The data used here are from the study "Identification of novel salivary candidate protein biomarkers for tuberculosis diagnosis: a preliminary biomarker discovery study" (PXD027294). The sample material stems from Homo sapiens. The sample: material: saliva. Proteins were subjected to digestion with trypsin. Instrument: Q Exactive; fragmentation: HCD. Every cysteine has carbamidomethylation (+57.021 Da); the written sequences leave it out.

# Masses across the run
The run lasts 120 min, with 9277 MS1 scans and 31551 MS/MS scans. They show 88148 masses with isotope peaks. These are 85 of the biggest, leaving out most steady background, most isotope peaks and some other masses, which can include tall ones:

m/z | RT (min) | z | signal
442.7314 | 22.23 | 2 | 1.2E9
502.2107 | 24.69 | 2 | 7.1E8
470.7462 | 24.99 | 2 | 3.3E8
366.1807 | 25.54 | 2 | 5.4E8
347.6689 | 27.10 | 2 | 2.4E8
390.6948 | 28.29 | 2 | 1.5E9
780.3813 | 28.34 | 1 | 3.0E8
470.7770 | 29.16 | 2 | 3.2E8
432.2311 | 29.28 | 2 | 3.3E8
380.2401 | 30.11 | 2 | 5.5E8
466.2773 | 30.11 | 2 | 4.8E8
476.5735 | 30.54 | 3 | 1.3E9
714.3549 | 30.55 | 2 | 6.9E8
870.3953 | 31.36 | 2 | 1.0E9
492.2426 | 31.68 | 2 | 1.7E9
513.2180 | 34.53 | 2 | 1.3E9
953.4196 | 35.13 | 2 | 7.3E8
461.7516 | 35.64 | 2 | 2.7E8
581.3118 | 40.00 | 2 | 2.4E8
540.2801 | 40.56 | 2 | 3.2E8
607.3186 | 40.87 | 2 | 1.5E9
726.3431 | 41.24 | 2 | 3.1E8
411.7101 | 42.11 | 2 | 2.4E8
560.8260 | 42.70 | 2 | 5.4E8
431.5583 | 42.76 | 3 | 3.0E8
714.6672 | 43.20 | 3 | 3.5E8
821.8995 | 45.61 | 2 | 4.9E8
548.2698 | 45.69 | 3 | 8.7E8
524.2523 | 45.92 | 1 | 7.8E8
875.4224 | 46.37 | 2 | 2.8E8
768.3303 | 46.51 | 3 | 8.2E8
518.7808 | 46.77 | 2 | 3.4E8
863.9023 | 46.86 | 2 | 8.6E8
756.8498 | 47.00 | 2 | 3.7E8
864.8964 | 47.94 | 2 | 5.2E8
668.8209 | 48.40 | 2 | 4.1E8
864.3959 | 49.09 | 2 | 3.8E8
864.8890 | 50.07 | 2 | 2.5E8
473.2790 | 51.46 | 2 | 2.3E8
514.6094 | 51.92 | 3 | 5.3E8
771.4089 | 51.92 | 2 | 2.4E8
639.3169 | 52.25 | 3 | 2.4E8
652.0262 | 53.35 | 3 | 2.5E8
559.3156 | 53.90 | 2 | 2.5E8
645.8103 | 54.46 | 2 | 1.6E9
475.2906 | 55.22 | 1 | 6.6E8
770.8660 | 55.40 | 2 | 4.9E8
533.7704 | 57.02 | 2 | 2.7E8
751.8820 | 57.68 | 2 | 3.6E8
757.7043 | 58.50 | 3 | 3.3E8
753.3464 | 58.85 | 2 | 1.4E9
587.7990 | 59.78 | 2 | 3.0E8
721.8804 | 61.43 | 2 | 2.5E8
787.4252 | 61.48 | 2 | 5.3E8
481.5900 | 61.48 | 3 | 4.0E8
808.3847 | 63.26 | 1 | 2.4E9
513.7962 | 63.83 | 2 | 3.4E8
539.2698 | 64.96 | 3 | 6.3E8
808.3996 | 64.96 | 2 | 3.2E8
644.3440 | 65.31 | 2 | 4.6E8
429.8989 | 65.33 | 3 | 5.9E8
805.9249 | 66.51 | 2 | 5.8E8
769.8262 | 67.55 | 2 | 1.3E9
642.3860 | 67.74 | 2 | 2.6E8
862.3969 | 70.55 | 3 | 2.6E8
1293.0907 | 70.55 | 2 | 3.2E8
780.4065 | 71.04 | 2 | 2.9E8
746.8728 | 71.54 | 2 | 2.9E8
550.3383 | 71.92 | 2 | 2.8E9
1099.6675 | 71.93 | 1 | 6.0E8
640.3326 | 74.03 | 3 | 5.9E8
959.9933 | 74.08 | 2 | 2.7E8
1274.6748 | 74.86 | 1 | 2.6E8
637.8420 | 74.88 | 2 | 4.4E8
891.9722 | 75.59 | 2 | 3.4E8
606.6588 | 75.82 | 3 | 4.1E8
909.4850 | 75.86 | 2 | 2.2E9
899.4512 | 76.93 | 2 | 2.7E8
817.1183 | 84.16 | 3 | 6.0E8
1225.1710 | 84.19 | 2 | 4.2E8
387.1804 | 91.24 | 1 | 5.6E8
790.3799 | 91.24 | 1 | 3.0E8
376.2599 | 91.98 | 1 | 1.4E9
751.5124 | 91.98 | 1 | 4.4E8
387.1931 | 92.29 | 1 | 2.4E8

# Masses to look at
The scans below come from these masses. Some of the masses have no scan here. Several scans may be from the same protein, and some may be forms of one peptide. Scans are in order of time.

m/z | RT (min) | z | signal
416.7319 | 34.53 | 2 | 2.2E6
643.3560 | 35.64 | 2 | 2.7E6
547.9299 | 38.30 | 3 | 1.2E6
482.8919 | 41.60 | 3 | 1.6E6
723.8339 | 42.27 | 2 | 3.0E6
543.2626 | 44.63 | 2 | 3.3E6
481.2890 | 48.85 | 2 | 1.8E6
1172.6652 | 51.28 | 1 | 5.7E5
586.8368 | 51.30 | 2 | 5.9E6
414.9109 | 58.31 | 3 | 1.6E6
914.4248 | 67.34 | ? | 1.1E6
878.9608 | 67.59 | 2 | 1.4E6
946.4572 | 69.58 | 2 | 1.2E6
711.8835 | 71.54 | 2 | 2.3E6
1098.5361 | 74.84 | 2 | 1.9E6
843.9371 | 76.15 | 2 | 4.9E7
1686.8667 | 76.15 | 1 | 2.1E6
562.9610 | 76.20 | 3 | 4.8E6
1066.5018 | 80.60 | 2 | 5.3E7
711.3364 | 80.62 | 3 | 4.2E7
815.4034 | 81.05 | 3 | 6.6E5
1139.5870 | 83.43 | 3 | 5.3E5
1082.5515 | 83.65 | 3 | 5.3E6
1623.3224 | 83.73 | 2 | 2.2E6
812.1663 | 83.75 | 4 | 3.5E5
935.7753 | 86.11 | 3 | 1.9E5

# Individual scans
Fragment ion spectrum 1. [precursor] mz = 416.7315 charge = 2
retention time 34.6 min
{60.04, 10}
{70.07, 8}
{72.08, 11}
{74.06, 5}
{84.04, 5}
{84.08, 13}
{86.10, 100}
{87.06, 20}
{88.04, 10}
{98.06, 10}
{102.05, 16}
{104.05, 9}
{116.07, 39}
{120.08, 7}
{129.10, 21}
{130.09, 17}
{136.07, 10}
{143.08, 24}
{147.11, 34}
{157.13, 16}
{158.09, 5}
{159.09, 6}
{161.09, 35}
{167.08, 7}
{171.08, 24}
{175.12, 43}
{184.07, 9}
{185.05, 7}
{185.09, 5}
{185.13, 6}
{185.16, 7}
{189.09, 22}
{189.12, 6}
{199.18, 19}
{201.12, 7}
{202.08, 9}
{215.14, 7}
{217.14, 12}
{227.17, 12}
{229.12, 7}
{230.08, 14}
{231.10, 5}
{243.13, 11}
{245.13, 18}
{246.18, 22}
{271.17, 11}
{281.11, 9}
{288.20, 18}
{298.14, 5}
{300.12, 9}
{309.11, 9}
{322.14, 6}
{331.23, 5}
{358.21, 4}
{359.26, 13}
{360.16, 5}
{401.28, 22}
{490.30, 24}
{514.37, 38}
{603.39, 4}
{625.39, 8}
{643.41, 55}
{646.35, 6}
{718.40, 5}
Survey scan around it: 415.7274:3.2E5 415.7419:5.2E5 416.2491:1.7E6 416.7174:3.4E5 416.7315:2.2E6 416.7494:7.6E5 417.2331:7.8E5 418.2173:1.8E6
Fragment ions: 147.11: y(1), 246.18: y(2), 359.26: y(3), 490.30: y(4), 603.39: y(5), 230.08: b(2), 129.10: y(1)-H2O, 130.09: y(1)-NH3, 87.06: a(1), 202.08: a(2), 358.21: IML internal, 360.16: DIM internal, 72.08: imm(V), 84.08: imm(K-NH3), 86.10: imm(L/I), 88.04: imm(D), 104.05: imm(M)
Sequence: NDIMLVK
Match probability: 85%
Other possibilities: NDLMLVK (confidence 15%)
The I/L forms fit the peaks equally well.
From: Kallikrein-11 (KLK11, Q9UBX7) (or a close relative)

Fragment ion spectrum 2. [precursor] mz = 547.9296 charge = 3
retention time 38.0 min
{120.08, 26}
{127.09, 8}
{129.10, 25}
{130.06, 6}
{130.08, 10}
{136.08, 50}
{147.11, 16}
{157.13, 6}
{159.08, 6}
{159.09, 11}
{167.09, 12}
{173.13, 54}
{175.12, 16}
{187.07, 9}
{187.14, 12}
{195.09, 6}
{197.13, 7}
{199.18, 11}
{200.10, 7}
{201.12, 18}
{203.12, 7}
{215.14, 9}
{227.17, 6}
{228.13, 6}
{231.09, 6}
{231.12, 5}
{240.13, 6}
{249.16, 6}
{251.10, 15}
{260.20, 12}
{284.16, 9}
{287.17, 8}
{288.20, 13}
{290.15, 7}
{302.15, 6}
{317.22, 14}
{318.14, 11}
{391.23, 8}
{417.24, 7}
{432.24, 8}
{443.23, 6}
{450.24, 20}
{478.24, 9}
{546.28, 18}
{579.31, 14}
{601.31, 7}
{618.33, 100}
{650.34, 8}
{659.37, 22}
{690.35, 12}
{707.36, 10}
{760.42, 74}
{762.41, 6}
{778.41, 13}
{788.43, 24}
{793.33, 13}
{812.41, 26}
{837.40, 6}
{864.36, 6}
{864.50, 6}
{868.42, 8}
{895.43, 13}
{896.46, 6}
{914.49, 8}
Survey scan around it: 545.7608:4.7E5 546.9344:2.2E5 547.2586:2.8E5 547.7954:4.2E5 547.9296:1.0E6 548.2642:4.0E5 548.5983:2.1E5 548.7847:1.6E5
Fragment ions: 147.11: y(1), 260.20: y(2), 317.22: y(3), 432.24: y(4), 579.31: y(5), 707.36: y(6), 778.41: y(7), 793.33: b(7), 864.36: b(8), 129.10: y(1)-H2O, 130.08: y(1)-NH3, 690.35: y(6)-NH3, 240.13: b(2)-H2O, 120.08: imm(F), 136.08: imm(Y)
Sequence: KEEGYGEAAQFDGLK
Match probability: 99%
From: Protein-arginine deiminase type-1 (PADI1, Q9ULC6)

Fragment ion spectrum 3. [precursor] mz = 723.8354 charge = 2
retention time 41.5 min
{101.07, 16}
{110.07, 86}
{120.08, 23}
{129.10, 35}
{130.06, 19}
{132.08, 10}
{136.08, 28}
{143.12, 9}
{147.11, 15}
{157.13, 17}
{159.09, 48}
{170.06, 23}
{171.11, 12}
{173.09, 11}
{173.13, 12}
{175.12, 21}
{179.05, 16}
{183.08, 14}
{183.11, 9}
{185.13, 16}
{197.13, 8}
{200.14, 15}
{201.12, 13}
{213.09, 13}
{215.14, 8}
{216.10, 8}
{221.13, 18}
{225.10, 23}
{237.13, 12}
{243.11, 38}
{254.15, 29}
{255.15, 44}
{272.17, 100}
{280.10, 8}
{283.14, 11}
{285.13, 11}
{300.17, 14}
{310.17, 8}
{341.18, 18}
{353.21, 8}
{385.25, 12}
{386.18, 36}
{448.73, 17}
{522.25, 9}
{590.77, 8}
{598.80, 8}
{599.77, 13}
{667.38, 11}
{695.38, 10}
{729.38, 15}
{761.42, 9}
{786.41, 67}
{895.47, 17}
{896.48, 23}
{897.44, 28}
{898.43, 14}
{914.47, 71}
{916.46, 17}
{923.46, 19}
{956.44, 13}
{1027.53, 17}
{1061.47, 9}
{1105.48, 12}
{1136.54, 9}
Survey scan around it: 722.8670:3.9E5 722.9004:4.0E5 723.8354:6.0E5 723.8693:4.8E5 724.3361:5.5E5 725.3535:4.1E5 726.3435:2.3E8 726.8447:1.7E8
Fragment ions: 243.11: y(2), 1061.47: y(9), 599.77: y(10)++, 386.18: b(3), 1105.48: b(9), 225.10: y(2)-H2O, 522.25: y(9)-H2O++, 590.77: y(10)-H2O++, 221.13: a(2), 110.07: imm(H), 120.08: imm(F)
Sequence: TFHFNTVEEVHS
Match probability: 55%
From: Leukocyte elastase inhibitor (SERPINB1, P30740), if the peptide is right

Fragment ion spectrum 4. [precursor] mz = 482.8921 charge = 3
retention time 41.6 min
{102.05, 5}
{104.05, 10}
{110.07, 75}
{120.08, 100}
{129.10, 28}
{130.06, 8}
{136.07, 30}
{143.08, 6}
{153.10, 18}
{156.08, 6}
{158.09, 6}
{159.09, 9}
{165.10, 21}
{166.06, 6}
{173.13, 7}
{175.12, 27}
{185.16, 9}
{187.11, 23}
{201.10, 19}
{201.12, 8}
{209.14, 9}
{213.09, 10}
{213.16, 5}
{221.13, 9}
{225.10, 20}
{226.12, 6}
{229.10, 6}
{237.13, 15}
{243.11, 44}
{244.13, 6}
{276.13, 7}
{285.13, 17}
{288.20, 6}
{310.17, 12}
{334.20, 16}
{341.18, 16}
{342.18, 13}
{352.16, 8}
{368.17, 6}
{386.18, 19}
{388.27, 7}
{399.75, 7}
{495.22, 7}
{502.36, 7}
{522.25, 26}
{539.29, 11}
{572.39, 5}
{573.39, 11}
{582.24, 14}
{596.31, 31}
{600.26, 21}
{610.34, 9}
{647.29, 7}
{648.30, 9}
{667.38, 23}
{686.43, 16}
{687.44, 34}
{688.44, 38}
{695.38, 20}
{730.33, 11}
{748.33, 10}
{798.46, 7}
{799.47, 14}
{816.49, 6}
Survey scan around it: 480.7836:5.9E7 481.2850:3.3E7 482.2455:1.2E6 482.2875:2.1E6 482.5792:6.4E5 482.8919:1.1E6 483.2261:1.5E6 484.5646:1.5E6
Fragment ions: 243.11: y(2), 342.18: y(3), 600.26: y(5), 386.18: b(3), 647.29: b(5), 748.33: b(6), 225.10: y(2)-H2O, 582.24: y(5)-H2O, 522.25: y(9)-H2O++, 368.17: b(3)-H2O, 730.33: b(6)-H2O, 221.13: a(2), 495.22: EEVH internal, 102.05: imm(E), 110.07: imm(H), 120.08: imm(F)
Sequence: TFHFNTVEEVHS
Match probability: 99%
From: Leukocyte elastase inhibitor (SERPINB1, P30740)

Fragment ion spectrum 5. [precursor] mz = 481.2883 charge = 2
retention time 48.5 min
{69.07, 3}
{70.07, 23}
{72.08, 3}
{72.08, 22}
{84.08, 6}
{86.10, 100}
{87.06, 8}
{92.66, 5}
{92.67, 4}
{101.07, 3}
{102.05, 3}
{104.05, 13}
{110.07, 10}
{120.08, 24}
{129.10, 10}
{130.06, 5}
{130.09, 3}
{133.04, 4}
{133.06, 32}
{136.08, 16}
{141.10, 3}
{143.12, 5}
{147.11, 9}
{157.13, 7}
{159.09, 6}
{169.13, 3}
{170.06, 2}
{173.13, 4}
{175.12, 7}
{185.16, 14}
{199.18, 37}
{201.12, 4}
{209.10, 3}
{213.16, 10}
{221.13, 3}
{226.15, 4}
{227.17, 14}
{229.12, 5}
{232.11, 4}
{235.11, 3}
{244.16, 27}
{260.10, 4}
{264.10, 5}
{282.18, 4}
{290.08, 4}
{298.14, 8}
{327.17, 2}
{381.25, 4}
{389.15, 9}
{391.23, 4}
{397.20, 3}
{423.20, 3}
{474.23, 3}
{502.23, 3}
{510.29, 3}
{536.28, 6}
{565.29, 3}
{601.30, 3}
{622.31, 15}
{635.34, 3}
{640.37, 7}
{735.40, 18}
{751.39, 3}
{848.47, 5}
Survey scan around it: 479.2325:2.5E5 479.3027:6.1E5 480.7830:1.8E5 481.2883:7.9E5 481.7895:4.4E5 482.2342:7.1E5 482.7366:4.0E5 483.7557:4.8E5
Fragment ions: 147.11: y(1), 244.16: y(2), 391.23: y(3), 565.29: y(5), 622.31: y(6), 735.40: y(7), 227.17: b(2), 129.10: y(1)-H2O, 130.09: y(1)-NH3, 226.15: y(2)-H2O, 199.18: a(2), 235.11: SF internal, 70.07: imm(P), 84.08: imm(K-NH3), 86.10: imm(L/I), 120.08: imm(F)
Sequence: ILIGSSFPK
Match probability: 99%
From: Protein-arginine deiminase type-1 (PADI1, Q9ULC6)

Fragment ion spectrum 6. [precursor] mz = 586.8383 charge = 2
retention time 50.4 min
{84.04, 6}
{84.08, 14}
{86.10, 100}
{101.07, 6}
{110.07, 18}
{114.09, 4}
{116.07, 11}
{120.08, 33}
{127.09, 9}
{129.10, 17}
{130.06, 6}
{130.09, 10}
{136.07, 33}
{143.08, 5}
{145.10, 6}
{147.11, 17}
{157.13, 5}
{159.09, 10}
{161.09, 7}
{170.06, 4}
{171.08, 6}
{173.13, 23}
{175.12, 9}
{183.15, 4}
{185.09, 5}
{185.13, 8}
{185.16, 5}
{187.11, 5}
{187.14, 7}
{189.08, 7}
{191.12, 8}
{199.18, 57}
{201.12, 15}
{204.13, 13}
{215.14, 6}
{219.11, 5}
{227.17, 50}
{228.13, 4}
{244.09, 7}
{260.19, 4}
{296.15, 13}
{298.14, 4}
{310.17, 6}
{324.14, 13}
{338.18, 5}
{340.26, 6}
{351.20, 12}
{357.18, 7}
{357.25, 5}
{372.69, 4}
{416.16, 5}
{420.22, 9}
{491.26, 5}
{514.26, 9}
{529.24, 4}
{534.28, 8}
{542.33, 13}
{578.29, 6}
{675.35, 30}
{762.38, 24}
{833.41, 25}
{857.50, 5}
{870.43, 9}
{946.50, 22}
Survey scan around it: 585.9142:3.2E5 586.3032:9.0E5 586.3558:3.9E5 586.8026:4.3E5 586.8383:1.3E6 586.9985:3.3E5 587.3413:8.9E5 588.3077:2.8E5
Fragment ions: 147.11: y(1), 260.19: y(2), 420.22: y(3), 491.26: y(4), 578.29: y(5), 675.35: y(6), 338.18: y(6)++, 762.38: y(7), 833.41: y(8), 946.50: y(9), 227.17: b(2), 340.26: b(3), 129.10: y(1)-H2O, 130.09: y(1)-NH3, 372.69: y(7)-H2O++, 199.18: a(2), 157.13: LA-CO internal, 185.09: SP internal, 185.13: LA internal, 416.16: PSAC internal, 529.24: PSACL internal, 84.08: imm(K-NH3), 86.10: imm(L/I)
Sequence: LLLASPSACLK
Match probability: 99%
From: Protein-arginine deiminase type-1 (PADI1, Q9ULC6)

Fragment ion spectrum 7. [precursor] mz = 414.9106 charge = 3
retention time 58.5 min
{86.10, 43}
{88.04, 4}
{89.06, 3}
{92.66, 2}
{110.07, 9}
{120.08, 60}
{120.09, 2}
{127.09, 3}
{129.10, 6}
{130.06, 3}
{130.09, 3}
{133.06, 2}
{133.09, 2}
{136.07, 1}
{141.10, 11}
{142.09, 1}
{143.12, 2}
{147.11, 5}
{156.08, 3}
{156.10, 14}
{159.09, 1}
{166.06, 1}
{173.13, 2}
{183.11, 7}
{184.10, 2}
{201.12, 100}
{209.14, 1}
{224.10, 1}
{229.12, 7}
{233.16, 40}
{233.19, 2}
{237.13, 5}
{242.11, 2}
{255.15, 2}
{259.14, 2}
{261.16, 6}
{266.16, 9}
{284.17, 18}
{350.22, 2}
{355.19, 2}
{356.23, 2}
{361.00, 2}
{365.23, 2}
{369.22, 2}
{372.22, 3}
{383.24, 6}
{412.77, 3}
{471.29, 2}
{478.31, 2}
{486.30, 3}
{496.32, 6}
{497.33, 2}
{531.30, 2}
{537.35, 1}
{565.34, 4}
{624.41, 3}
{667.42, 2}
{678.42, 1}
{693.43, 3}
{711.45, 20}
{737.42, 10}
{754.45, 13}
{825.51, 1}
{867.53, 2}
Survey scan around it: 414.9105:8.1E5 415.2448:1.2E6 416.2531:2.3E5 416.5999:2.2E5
Fragment ions: 147.11: y(1), 284.17: y(2), 383.24: y(3), 496.32: y(4), 624.41: y(5), 711.45: y(6), 356.23: y(6)++, 412.77: y(7)++, 486.30: y(8)++, 129.10: y(1)-H2O, 130.09: y(1)-NH3, 266.16: y(2)-H2O, 365.23: y(3)-H2O, 478.31: y(4)-H2O, 693.43: y(6)-H2O, 350.22: IVH internal, 86.10: imm(L/I), 88.04: imm(D), 110.07: imm(H), 120.08: imm(F)
Sequence: (+43.01)-DIFISKIVHK
Match probability: 45%
Other possibilities: DIFISK(+43.01)IVHK (confidence 30%)
Same sequence; the site is what is uncertain.
From: Leukocyte elastase inhibitor (SERPINB1, P30740), if the peptide is right

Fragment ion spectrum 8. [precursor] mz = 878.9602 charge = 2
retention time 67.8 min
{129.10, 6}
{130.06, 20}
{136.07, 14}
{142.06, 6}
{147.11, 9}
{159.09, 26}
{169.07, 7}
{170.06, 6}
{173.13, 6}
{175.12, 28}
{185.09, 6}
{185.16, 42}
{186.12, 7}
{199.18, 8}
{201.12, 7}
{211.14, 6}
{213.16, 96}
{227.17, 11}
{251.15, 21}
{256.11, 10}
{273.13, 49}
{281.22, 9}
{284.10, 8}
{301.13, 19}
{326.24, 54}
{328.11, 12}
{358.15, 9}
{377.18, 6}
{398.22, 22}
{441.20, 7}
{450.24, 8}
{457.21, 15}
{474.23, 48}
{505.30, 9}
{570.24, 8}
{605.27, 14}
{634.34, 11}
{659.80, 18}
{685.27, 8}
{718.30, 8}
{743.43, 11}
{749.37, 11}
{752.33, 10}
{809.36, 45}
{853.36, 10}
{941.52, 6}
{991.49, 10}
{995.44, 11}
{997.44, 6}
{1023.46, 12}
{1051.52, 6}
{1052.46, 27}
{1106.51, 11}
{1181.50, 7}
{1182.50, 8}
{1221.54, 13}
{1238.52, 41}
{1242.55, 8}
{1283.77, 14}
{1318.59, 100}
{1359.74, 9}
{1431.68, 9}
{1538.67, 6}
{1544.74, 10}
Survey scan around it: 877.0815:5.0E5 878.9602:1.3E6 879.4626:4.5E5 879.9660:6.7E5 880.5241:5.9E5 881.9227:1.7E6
Fragment ions: 147.11: y(1), 505.30: y(5), 634.34: y(6), 749.37: y(7), 991.49: y(9), 1106.51: y(10), 1221.54: y(11), 1318.59: y(12), 659.80: y(12)++, 1431.68: y(13), 213.16: b(2), 326.24: b(3), 129.10: y(1)-H2O, 185.16: a(2), 328.11: PDD internal, 441.20: LPDD internal, 570.24: PDDIE internal, 685.27: PDDIED internal
Sequence: VILLPDDIEDESTGLK
Match probability: 99%
From: Leukocyte elastase inhibitor (SERPINB1, P30740)

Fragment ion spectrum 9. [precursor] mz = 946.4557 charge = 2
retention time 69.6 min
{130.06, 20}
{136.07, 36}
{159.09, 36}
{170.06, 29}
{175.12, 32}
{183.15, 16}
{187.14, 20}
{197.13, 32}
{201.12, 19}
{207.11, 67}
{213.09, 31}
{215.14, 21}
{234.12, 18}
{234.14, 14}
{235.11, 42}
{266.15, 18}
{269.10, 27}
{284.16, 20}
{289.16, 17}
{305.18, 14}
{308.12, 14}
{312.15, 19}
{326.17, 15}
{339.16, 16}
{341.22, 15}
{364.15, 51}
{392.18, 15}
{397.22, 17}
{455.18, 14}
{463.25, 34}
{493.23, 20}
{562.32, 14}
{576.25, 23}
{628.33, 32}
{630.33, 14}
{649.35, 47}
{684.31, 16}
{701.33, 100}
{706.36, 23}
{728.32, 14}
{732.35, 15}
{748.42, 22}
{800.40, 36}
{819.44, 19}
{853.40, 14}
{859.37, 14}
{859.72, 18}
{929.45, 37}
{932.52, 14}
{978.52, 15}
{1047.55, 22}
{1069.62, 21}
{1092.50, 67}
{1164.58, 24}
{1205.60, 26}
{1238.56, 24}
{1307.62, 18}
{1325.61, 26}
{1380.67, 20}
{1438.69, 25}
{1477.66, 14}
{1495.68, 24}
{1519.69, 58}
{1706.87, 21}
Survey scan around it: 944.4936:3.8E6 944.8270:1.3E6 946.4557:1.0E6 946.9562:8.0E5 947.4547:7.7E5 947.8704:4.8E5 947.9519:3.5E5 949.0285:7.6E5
Fragment ions: 234.14: y(2), 305.18: y(3), 463.25: y(5), 562.32: y(6), 649.35: y(7), 748.42: y(8), 978.52: y(10), 1164.58: y(12), 1495.68: y(15), 853.40: y(17)++, 397.22: b(3), 728.32: b(6), 159.09: imm(W)
Sequence: WPLDTDADMVVSVGTASK
Match probability: 99%
From: Protein-arginine deiminase type-1 (PADI1, Q9ULC6)

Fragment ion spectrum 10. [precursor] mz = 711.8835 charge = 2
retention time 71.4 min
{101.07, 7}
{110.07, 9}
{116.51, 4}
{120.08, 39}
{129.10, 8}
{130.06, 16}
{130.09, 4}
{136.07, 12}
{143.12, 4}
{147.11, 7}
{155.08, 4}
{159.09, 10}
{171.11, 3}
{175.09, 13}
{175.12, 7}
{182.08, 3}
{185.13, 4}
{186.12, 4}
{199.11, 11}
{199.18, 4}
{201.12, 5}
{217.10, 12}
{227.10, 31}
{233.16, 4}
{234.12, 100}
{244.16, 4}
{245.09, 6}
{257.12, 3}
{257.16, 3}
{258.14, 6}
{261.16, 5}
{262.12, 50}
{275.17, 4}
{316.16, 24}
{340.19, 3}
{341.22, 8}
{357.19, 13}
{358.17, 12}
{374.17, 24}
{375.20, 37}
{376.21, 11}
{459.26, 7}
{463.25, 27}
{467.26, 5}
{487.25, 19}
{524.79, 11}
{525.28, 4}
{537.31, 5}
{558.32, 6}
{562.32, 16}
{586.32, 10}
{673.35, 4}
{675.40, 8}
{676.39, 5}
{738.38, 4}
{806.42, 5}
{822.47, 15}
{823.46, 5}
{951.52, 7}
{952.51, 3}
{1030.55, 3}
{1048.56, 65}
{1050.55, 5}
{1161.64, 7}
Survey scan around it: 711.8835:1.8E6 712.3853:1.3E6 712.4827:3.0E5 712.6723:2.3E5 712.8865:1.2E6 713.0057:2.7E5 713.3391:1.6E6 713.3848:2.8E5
Fragment ions: 147.11: y(1), 275.17: y(2), 376.21: y(3), 463.25: y(4), 562.32: y(5), 675.40: y(6), 822.47: y(7), 951.52: y(8), 1048.56: y(9), 524.79: y(9)++, 1161.64: y(10), 262.12: b(2), 375.20: b(3), 129.10: y(1)-H2O, 130.09: y(1)-NH3, 257.16: y(2)-H2O, 258.14: y(2)-NH3, 467.26: y(8)-H2O++, 1030.55: y(9)-H2O, 245.09: b(2)-NH3, 357.19: b(3)-H2O, 358.17: b(3)-NH3, 234.12: a(2), 199.11: PE-CO internal, 227.10: PE internal, 233.16: FL-CO internal, 261.16: FL internal, 340.19: LPE internal, 374.17: PEF internal, 487.25: FLPE internal, 586.32: PEFLV internal, 101.07: imm(Q), 120.08: imm(F)
Sequence: NFLPEFLVSTQK
Match probability: 99%
From: Leukocyte elastase inhibitor (SERPINB1, P30740)

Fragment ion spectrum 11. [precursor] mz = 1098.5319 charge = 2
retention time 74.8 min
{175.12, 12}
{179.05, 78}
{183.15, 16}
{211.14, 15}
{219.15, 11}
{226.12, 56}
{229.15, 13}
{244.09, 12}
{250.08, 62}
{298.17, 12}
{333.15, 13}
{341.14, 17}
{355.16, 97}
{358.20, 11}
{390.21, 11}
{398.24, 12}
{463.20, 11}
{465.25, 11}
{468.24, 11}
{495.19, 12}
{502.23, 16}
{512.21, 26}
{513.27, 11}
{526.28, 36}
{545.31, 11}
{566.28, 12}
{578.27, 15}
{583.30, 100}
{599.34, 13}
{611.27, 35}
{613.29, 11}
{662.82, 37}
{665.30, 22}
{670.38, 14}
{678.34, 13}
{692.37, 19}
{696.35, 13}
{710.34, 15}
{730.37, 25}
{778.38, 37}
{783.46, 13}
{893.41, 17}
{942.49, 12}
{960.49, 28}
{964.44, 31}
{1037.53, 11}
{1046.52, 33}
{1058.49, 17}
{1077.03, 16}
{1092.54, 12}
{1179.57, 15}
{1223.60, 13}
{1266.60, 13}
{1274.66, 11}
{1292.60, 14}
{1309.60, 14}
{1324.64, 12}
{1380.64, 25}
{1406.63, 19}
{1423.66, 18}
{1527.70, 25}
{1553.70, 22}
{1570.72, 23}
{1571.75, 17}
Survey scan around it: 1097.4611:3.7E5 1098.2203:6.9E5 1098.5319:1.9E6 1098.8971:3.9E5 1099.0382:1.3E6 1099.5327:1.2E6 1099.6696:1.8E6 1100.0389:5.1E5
Fragment ions: none
Sequence: unidentified

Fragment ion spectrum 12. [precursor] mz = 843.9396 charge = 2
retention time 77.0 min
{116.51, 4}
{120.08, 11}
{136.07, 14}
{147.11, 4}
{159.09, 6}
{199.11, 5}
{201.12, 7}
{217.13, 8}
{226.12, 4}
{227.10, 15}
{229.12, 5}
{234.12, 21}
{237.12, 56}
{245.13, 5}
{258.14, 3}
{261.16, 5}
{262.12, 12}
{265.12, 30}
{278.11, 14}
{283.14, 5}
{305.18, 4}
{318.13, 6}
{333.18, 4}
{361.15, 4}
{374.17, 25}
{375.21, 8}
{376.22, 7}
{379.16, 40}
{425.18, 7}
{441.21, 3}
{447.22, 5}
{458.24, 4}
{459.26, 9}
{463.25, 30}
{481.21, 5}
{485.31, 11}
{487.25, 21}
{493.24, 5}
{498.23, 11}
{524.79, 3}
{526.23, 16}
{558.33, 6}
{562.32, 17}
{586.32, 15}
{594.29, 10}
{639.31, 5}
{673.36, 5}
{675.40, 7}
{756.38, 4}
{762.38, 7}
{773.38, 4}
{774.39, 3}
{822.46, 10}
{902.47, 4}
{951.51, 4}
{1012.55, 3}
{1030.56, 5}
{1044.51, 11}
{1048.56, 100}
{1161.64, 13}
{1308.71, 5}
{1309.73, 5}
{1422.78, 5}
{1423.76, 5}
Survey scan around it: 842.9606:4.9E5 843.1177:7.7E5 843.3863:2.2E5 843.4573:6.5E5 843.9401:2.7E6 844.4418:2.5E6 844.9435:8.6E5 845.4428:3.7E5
Compared with scan 10, this peptide measures about 264.11 Da heavier. Shared peaks include scan 10's y(4), y(5), y(6), y(7), y(8), y(9), y(9)++ and y(10). Moved by the same mass: that scan's b(2) to 526.23 (b(4) here), b(3) to 639.31 (b(5) here).
Fragment ions: 147.11: y(1), 376.22: y(3), 463.25: y(4), 562.32: y(5), 675.40: y(6), 822.46: y(7), 951.51: y(8), 1048.56: y(9), 524.79: y(9)++, 1161.64: y(10), 1308.71: y(11), 265.12: b(2), 379.16: b(3), 526.23: b(4), 639.31: b(5), 258.14: y(2)-NH3, 1030.56: y(9)-H2O, 361.15: b(3)-H2O, 237.12: a(2), 498.23: a(4), 199.11: PE-CO internal, 227.10: PE internal, 234.12: NF-CO internal, 261.16: FL internal, 262.12: NF internal, 278.11: YN internal, 374.17: PEF internal, 425.18: YNF internal, 487.25: FLPE internal, 586.32: PEFLV internal, 673.36: PEFLVS internal, 120.08: imm(F), 136.07: imm(Y)
Sequence: TYNFLPEFLVSTQK
Match probability: 99%
From: Leukocyte elastase inhibitor (SERPINB1, P30740)

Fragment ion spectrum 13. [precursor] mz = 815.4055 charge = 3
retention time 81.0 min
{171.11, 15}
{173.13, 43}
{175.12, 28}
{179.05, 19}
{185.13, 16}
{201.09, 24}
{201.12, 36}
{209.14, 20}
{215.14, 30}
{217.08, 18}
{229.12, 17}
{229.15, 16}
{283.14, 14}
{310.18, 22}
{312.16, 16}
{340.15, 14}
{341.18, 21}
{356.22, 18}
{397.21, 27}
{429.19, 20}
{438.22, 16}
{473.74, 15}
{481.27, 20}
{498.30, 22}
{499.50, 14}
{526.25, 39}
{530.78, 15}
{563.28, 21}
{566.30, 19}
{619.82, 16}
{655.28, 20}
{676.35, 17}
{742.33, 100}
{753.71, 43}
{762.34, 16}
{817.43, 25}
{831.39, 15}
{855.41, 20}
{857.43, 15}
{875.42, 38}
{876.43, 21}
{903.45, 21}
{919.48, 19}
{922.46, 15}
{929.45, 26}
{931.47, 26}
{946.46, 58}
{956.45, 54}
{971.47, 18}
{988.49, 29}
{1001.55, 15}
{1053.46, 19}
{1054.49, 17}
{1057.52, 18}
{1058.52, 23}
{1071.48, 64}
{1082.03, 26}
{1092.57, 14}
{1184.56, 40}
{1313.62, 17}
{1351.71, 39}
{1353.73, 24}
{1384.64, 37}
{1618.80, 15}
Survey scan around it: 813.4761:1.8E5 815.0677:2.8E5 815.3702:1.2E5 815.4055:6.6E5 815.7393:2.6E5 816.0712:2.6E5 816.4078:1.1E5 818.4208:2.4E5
Fragment ions: 310.18: y(2), 397.21: y(3), 526.25: y(4), 655.28: y(5), 742.33: y(6), 855.41: y(7), 956.45: y(8), 1071.48: y(9), 1184.56: y(10), 1313.62: y(11), 1384.64: y(12), 185.13: b(2), 876.43: b(8), 566.30: b(11)++, 1053.46: y(9)-H2O
Sequence: LAKTAFDEAIAELDTLSEESYK
Match probability: 99%
From: 14-3-3 protein zeta/delta (YWHAZ, P63104)

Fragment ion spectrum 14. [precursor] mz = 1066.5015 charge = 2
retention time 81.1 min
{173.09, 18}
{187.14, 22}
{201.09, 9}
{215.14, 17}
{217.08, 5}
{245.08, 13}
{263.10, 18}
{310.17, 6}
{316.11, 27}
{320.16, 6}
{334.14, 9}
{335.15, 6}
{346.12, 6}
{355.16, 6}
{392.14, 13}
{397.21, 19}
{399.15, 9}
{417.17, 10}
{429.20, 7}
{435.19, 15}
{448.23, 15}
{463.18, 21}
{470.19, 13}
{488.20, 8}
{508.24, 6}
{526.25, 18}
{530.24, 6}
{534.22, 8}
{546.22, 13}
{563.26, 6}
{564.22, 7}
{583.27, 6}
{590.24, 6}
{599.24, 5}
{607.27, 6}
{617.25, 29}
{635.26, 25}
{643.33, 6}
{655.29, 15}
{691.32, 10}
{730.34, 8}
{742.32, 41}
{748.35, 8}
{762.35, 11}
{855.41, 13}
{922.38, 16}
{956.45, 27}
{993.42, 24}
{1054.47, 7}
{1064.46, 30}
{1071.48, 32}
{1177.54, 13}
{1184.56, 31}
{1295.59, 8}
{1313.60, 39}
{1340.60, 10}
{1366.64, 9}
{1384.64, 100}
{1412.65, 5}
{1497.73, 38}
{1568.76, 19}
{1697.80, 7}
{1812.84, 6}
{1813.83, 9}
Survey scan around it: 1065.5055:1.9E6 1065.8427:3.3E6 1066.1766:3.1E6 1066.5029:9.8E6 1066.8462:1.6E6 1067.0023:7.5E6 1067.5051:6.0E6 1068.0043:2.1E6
Against scan 13, the neutral mass is about 312.21 Da lighter. The peaks in common include scan 13's y(5), y(6), y(7), y(8), y(9), y(10), y(11) and y(12). Shifted by that mass: that scan's b(8) to 564.22 (b(5) here).
Fragment ions: 310.17: y(2), 397.21: y(3), 526.25: y(4), 655.29: y(5), 742.32: y(6), 855.41: y(7), 956.45: y(8), 1071.48: y(9), 1184.56: y(10), 1313.60: y(11), 1384.64: y(12), 1497.73: y(13), 1568.76: y(14), 1697.80: y(15), 1812.84: y(16), 173.09: b(2), 320.16: b(3), 435.19: b(4), 564.22: b(5), 635.26: b(6), 748.35: b(7), 508.24: y(4)-H2O, 1295.59: y(11)-H2O, 1366.64: y(12)-H2O, 546.22: b(5)-H2O, 617.25: b(6)-H2O, 730.34: b(7)-H2O, 607.27: a(6), 187.14: TL-CO internal, 201.09: EA internal, 215.14: TL internal, 217.08: DT internal, 245.08: DE internal, 263.10: FD internal, 316.11: DEA internal, 334.14: AFD internal, 346.12: SEE internal, 392.14: FDE internal, 429.20: DEAI internal, 463.18: AFDE internal
Sequence: TAFDEAIAELDTLSEESYK
Match probability: 99%
From: 14-3-3 protein zeta/delta (YWHAZ, P63104)

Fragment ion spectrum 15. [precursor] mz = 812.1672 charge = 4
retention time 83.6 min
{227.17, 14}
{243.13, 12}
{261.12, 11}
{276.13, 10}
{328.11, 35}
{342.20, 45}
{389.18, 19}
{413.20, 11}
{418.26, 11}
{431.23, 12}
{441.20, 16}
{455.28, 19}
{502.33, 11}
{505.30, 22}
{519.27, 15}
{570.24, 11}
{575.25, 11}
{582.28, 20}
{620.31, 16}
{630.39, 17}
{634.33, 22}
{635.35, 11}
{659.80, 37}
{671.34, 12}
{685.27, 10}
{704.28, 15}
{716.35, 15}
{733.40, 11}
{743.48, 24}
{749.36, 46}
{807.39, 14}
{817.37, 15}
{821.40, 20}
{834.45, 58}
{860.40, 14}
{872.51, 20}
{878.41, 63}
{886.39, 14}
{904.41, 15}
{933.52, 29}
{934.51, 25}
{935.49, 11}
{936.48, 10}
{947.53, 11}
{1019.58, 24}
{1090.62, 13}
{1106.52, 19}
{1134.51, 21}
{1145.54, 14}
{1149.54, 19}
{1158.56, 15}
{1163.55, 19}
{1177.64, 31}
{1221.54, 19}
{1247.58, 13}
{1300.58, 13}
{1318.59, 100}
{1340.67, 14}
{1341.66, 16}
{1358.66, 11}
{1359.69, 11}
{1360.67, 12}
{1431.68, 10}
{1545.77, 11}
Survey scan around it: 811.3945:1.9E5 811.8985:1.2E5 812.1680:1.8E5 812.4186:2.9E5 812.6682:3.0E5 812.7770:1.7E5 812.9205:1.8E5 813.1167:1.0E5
Relative to scan 8, this peptide measures about 1488.73 Da heavier. Shared peaks include that scan's y(5), y(7), y(10), y(11), y(12), y(12)++ and y(13).
Fragment ions: 418.26: y(4), 505.30: y(5), 749.36: y(7), 878.41: y(8), 1106.52: y(10), 1221.54: y(11), 1318.59: y(12), 659.80: y(12)++, 1431.68: y(13), 716.35: y(13)++, 342.20: b(3), 455.28: b(4), 1158.56: b(10), 860.40: y(8)-H2O, 1300.58: y(12)-H2O, 1340.67: b(12)-H2O, 1341.66: b(12)-NH3, 328.11: PDD internal, 389.18: PYQ internal, 431.23: LSMV internal, 441.20: LPDD internal, 570.24: PDDIE internal, 575.25: PYQGE internal, 685.27: PDDIED internal, 704.28: PYQGEE internal
Sequence: VLELPYQGEELSMVILLPDDIEDESTGLK
Match probability: 90%
From: Leukocyte elastase inhibitor (SERPINB1, P30740)

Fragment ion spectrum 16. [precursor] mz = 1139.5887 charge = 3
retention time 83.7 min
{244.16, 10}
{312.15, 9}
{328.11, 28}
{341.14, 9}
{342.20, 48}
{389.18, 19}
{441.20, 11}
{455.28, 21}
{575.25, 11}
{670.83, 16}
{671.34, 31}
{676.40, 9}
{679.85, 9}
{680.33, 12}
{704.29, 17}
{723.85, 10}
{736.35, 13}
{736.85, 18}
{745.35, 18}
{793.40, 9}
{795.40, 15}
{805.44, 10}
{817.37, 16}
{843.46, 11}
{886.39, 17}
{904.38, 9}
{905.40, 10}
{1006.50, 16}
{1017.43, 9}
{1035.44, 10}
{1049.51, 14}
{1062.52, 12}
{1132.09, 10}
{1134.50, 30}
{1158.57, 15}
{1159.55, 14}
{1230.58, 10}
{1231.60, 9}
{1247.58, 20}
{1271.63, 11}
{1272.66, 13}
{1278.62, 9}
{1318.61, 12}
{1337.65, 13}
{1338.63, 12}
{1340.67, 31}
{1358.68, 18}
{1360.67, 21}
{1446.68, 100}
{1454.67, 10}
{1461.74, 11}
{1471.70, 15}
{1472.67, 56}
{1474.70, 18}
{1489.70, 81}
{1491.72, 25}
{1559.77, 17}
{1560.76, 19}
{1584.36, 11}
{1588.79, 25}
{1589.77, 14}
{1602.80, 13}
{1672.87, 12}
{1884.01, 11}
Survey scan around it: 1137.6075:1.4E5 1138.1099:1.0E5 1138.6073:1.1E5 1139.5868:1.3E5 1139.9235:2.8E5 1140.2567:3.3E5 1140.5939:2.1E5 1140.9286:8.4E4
Fragment ions: 676.40: y(6), 805.44: y(7), 1049.51: y(9), 745.35: y(13)++, 342.20: b(3), 455.28: b(4), 843.46: b(7), 1158.57: b(10), 1358.68: b(12), 1588.79: b(14), 736.35: y(13)-H2O++, 1340.67: b(12)-H2O, 1471.70: b(13)-H2O, 1472.67: b(13)-NH3, 328.11: PDD internal, 389.18: PYQ internal, 441.20: LPDD internal, 575.25: PYQGE internal, 704.29: PYQGEE internal, 736.85: y(13)-H2O++ M+1
Sequence: VLELPYQGEELSMVILLPDDIEDESTGLK(+43.01)K
Match probability: 35%
From: Leukocyte elastase inhibitor (SERPINB1, P30740), if the peptide is right

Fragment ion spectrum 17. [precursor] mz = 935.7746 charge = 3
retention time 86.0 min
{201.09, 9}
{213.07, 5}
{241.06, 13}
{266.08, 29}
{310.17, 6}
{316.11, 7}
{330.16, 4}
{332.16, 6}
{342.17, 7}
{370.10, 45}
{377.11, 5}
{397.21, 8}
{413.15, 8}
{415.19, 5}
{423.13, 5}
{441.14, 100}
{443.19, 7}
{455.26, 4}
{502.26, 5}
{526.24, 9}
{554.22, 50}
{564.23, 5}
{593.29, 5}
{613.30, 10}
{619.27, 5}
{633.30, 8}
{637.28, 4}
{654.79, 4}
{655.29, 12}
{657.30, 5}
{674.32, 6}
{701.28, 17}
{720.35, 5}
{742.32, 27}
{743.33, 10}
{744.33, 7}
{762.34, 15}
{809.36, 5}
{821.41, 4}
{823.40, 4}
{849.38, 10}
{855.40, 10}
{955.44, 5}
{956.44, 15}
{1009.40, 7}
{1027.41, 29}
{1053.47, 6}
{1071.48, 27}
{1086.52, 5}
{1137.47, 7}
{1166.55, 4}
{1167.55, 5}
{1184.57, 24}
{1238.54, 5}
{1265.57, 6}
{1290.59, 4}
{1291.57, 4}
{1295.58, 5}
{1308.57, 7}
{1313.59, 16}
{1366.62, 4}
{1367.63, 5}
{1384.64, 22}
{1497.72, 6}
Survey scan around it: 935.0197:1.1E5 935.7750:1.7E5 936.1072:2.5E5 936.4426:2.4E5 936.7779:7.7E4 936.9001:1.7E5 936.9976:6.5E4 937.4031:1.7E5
Relative to scan 13, the neutral mass is about 361.11 Da heavier. The peaks in common include that scan's y(4), y(5), y(6), y(7), y(8), y(9), y(10) and y(12).
Fragment ions: 310.17: y(2), 397.21: y(3), 526.24: y(4), 655.29: y(5), 742.32: y(6), 855.40: y(7), 956.44: y(8), 1071.48: y(9), 1184.57: y(10), 1313.59: y(11), 1384.64: y(12), 1497.72: y(13), 1367.63: y(24)++, 674.32: b(6), 619.27: b(11)++, 1308.57: b(12), 654.79: b(12)++, 637.28: y(5)-H2O, 1053.47: y(9)-H2O, 1166.55: y(10)-H2O, 1295.58: y(11)-H2O, 1366.62: y(12)-H2O, 657.30: b(6)-NH3, 415.19: b(8)-NH3++, 316.11: DEA internal, 330.16: LDT internal, 1167.55: y(10)-H2O M+1
Sequence: ACSLAK(+43.01)TAFDEAIAELDTLSEESYK
Match probability: 85%
From: 14-3-3 protein zeta/delta (YWHAZ, P63104)

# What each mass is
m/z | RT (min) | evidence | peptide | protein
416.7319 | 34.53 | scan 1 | NDIMLVK | KLK11 (or a close relative)
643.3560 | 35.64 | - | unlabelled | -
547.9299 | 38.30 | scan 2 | KEEGYGEAAQFDGLK | PADI1
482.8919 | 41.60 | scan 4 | TFHFNTVEEVHS | SERPINB1
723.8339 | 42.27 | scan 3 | TFHFNTVEEVHS (uncertain) | SERPINB1, if the peptide is right
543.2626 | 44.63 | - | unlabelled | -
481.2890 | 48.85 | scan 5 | ILIGSSFPK | PADI1
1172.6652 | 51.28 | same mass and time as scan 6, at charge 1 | LLLASPSACLK | PADI1
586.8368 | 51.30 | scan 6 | LLLASPSACLK | PADI1
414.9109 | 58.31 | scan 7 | (+43.01)-DIFISKIVHK (only a guess) | SERPINB1, if the peptide is right
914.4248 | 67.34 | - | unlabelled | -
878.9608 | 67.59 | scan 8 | VILLPDDIEDESTGLK | SERPINB1
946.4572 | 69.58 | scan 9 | WPLDTDADMVVSVGTASK | PADI1
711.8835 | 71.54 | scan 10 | NFLPEFLVSTQK | SERPINB1
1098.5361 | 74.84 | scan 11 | unlabelled | -
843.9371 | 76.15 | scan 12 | TYNFLPEFLVSTQK | SERPINB1
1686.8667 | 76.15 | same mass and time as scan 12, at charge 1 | TYNFLPEFLVSTQK | SERPINB1
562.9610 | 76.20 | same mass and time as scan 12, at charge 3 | TYNFLPEFLVSTQK | SERPINB1
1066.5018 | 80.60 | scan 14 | TAFDEAIAELDTLSEESYK | YWHAZ
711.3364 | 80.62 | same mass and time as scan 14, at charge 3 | TAFDEAIAELDTLSEESYK | YWHAZ
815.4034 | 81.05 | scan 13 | LAKTAFDEAIAELDTLSEESYK | YWHAZ
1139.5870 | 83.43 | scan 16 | VLELPYQGEELSMVILLPDDIEDESTGLK(+43.01)K (only a guess) | SERPINB1, if the peptide is right
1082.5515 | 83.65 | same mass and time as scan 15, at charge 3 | VLELPYQGEELSMVILLPDDIEDESTGLK | SERPINB1
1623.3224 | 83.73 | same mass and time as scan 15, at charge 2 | VLELPYQGEELSMVILLPDDIEDESTGLK | SERPINB1
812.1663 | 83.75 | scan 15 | VLELPYQGEELSMVILLPDDIEDESTGLK | SERPINB1
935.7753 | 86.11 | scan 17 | ACSLAK(+43.01)TAFDEAIAELDTLSEESYK | YWHAZ

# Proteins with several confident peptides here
- Scans 2, 5, 6 and 9: 4 peptides of Protein-arginine deiminase type-1 (PADI1, Q9ULC6). These scans cover residues 68-85, 430-438, 490-500 and 506-520 of its 663 residues.
- Scans 4, 8, 10, 12 and 15: 5 peptides of Leukocyte elastase inhibitor (SERPINB1, P30740). These scans cover residues 57-68, 97-110 and 216-244 of its 379 residues. Scans 3, 7 and 16 may belong here too.
- Scans 13, 14 and 17: 3 peptides of 14-3-3 protein zeta/delta (YWHAZ, P63104). These scans cover residues 188-212 of its 245 residues.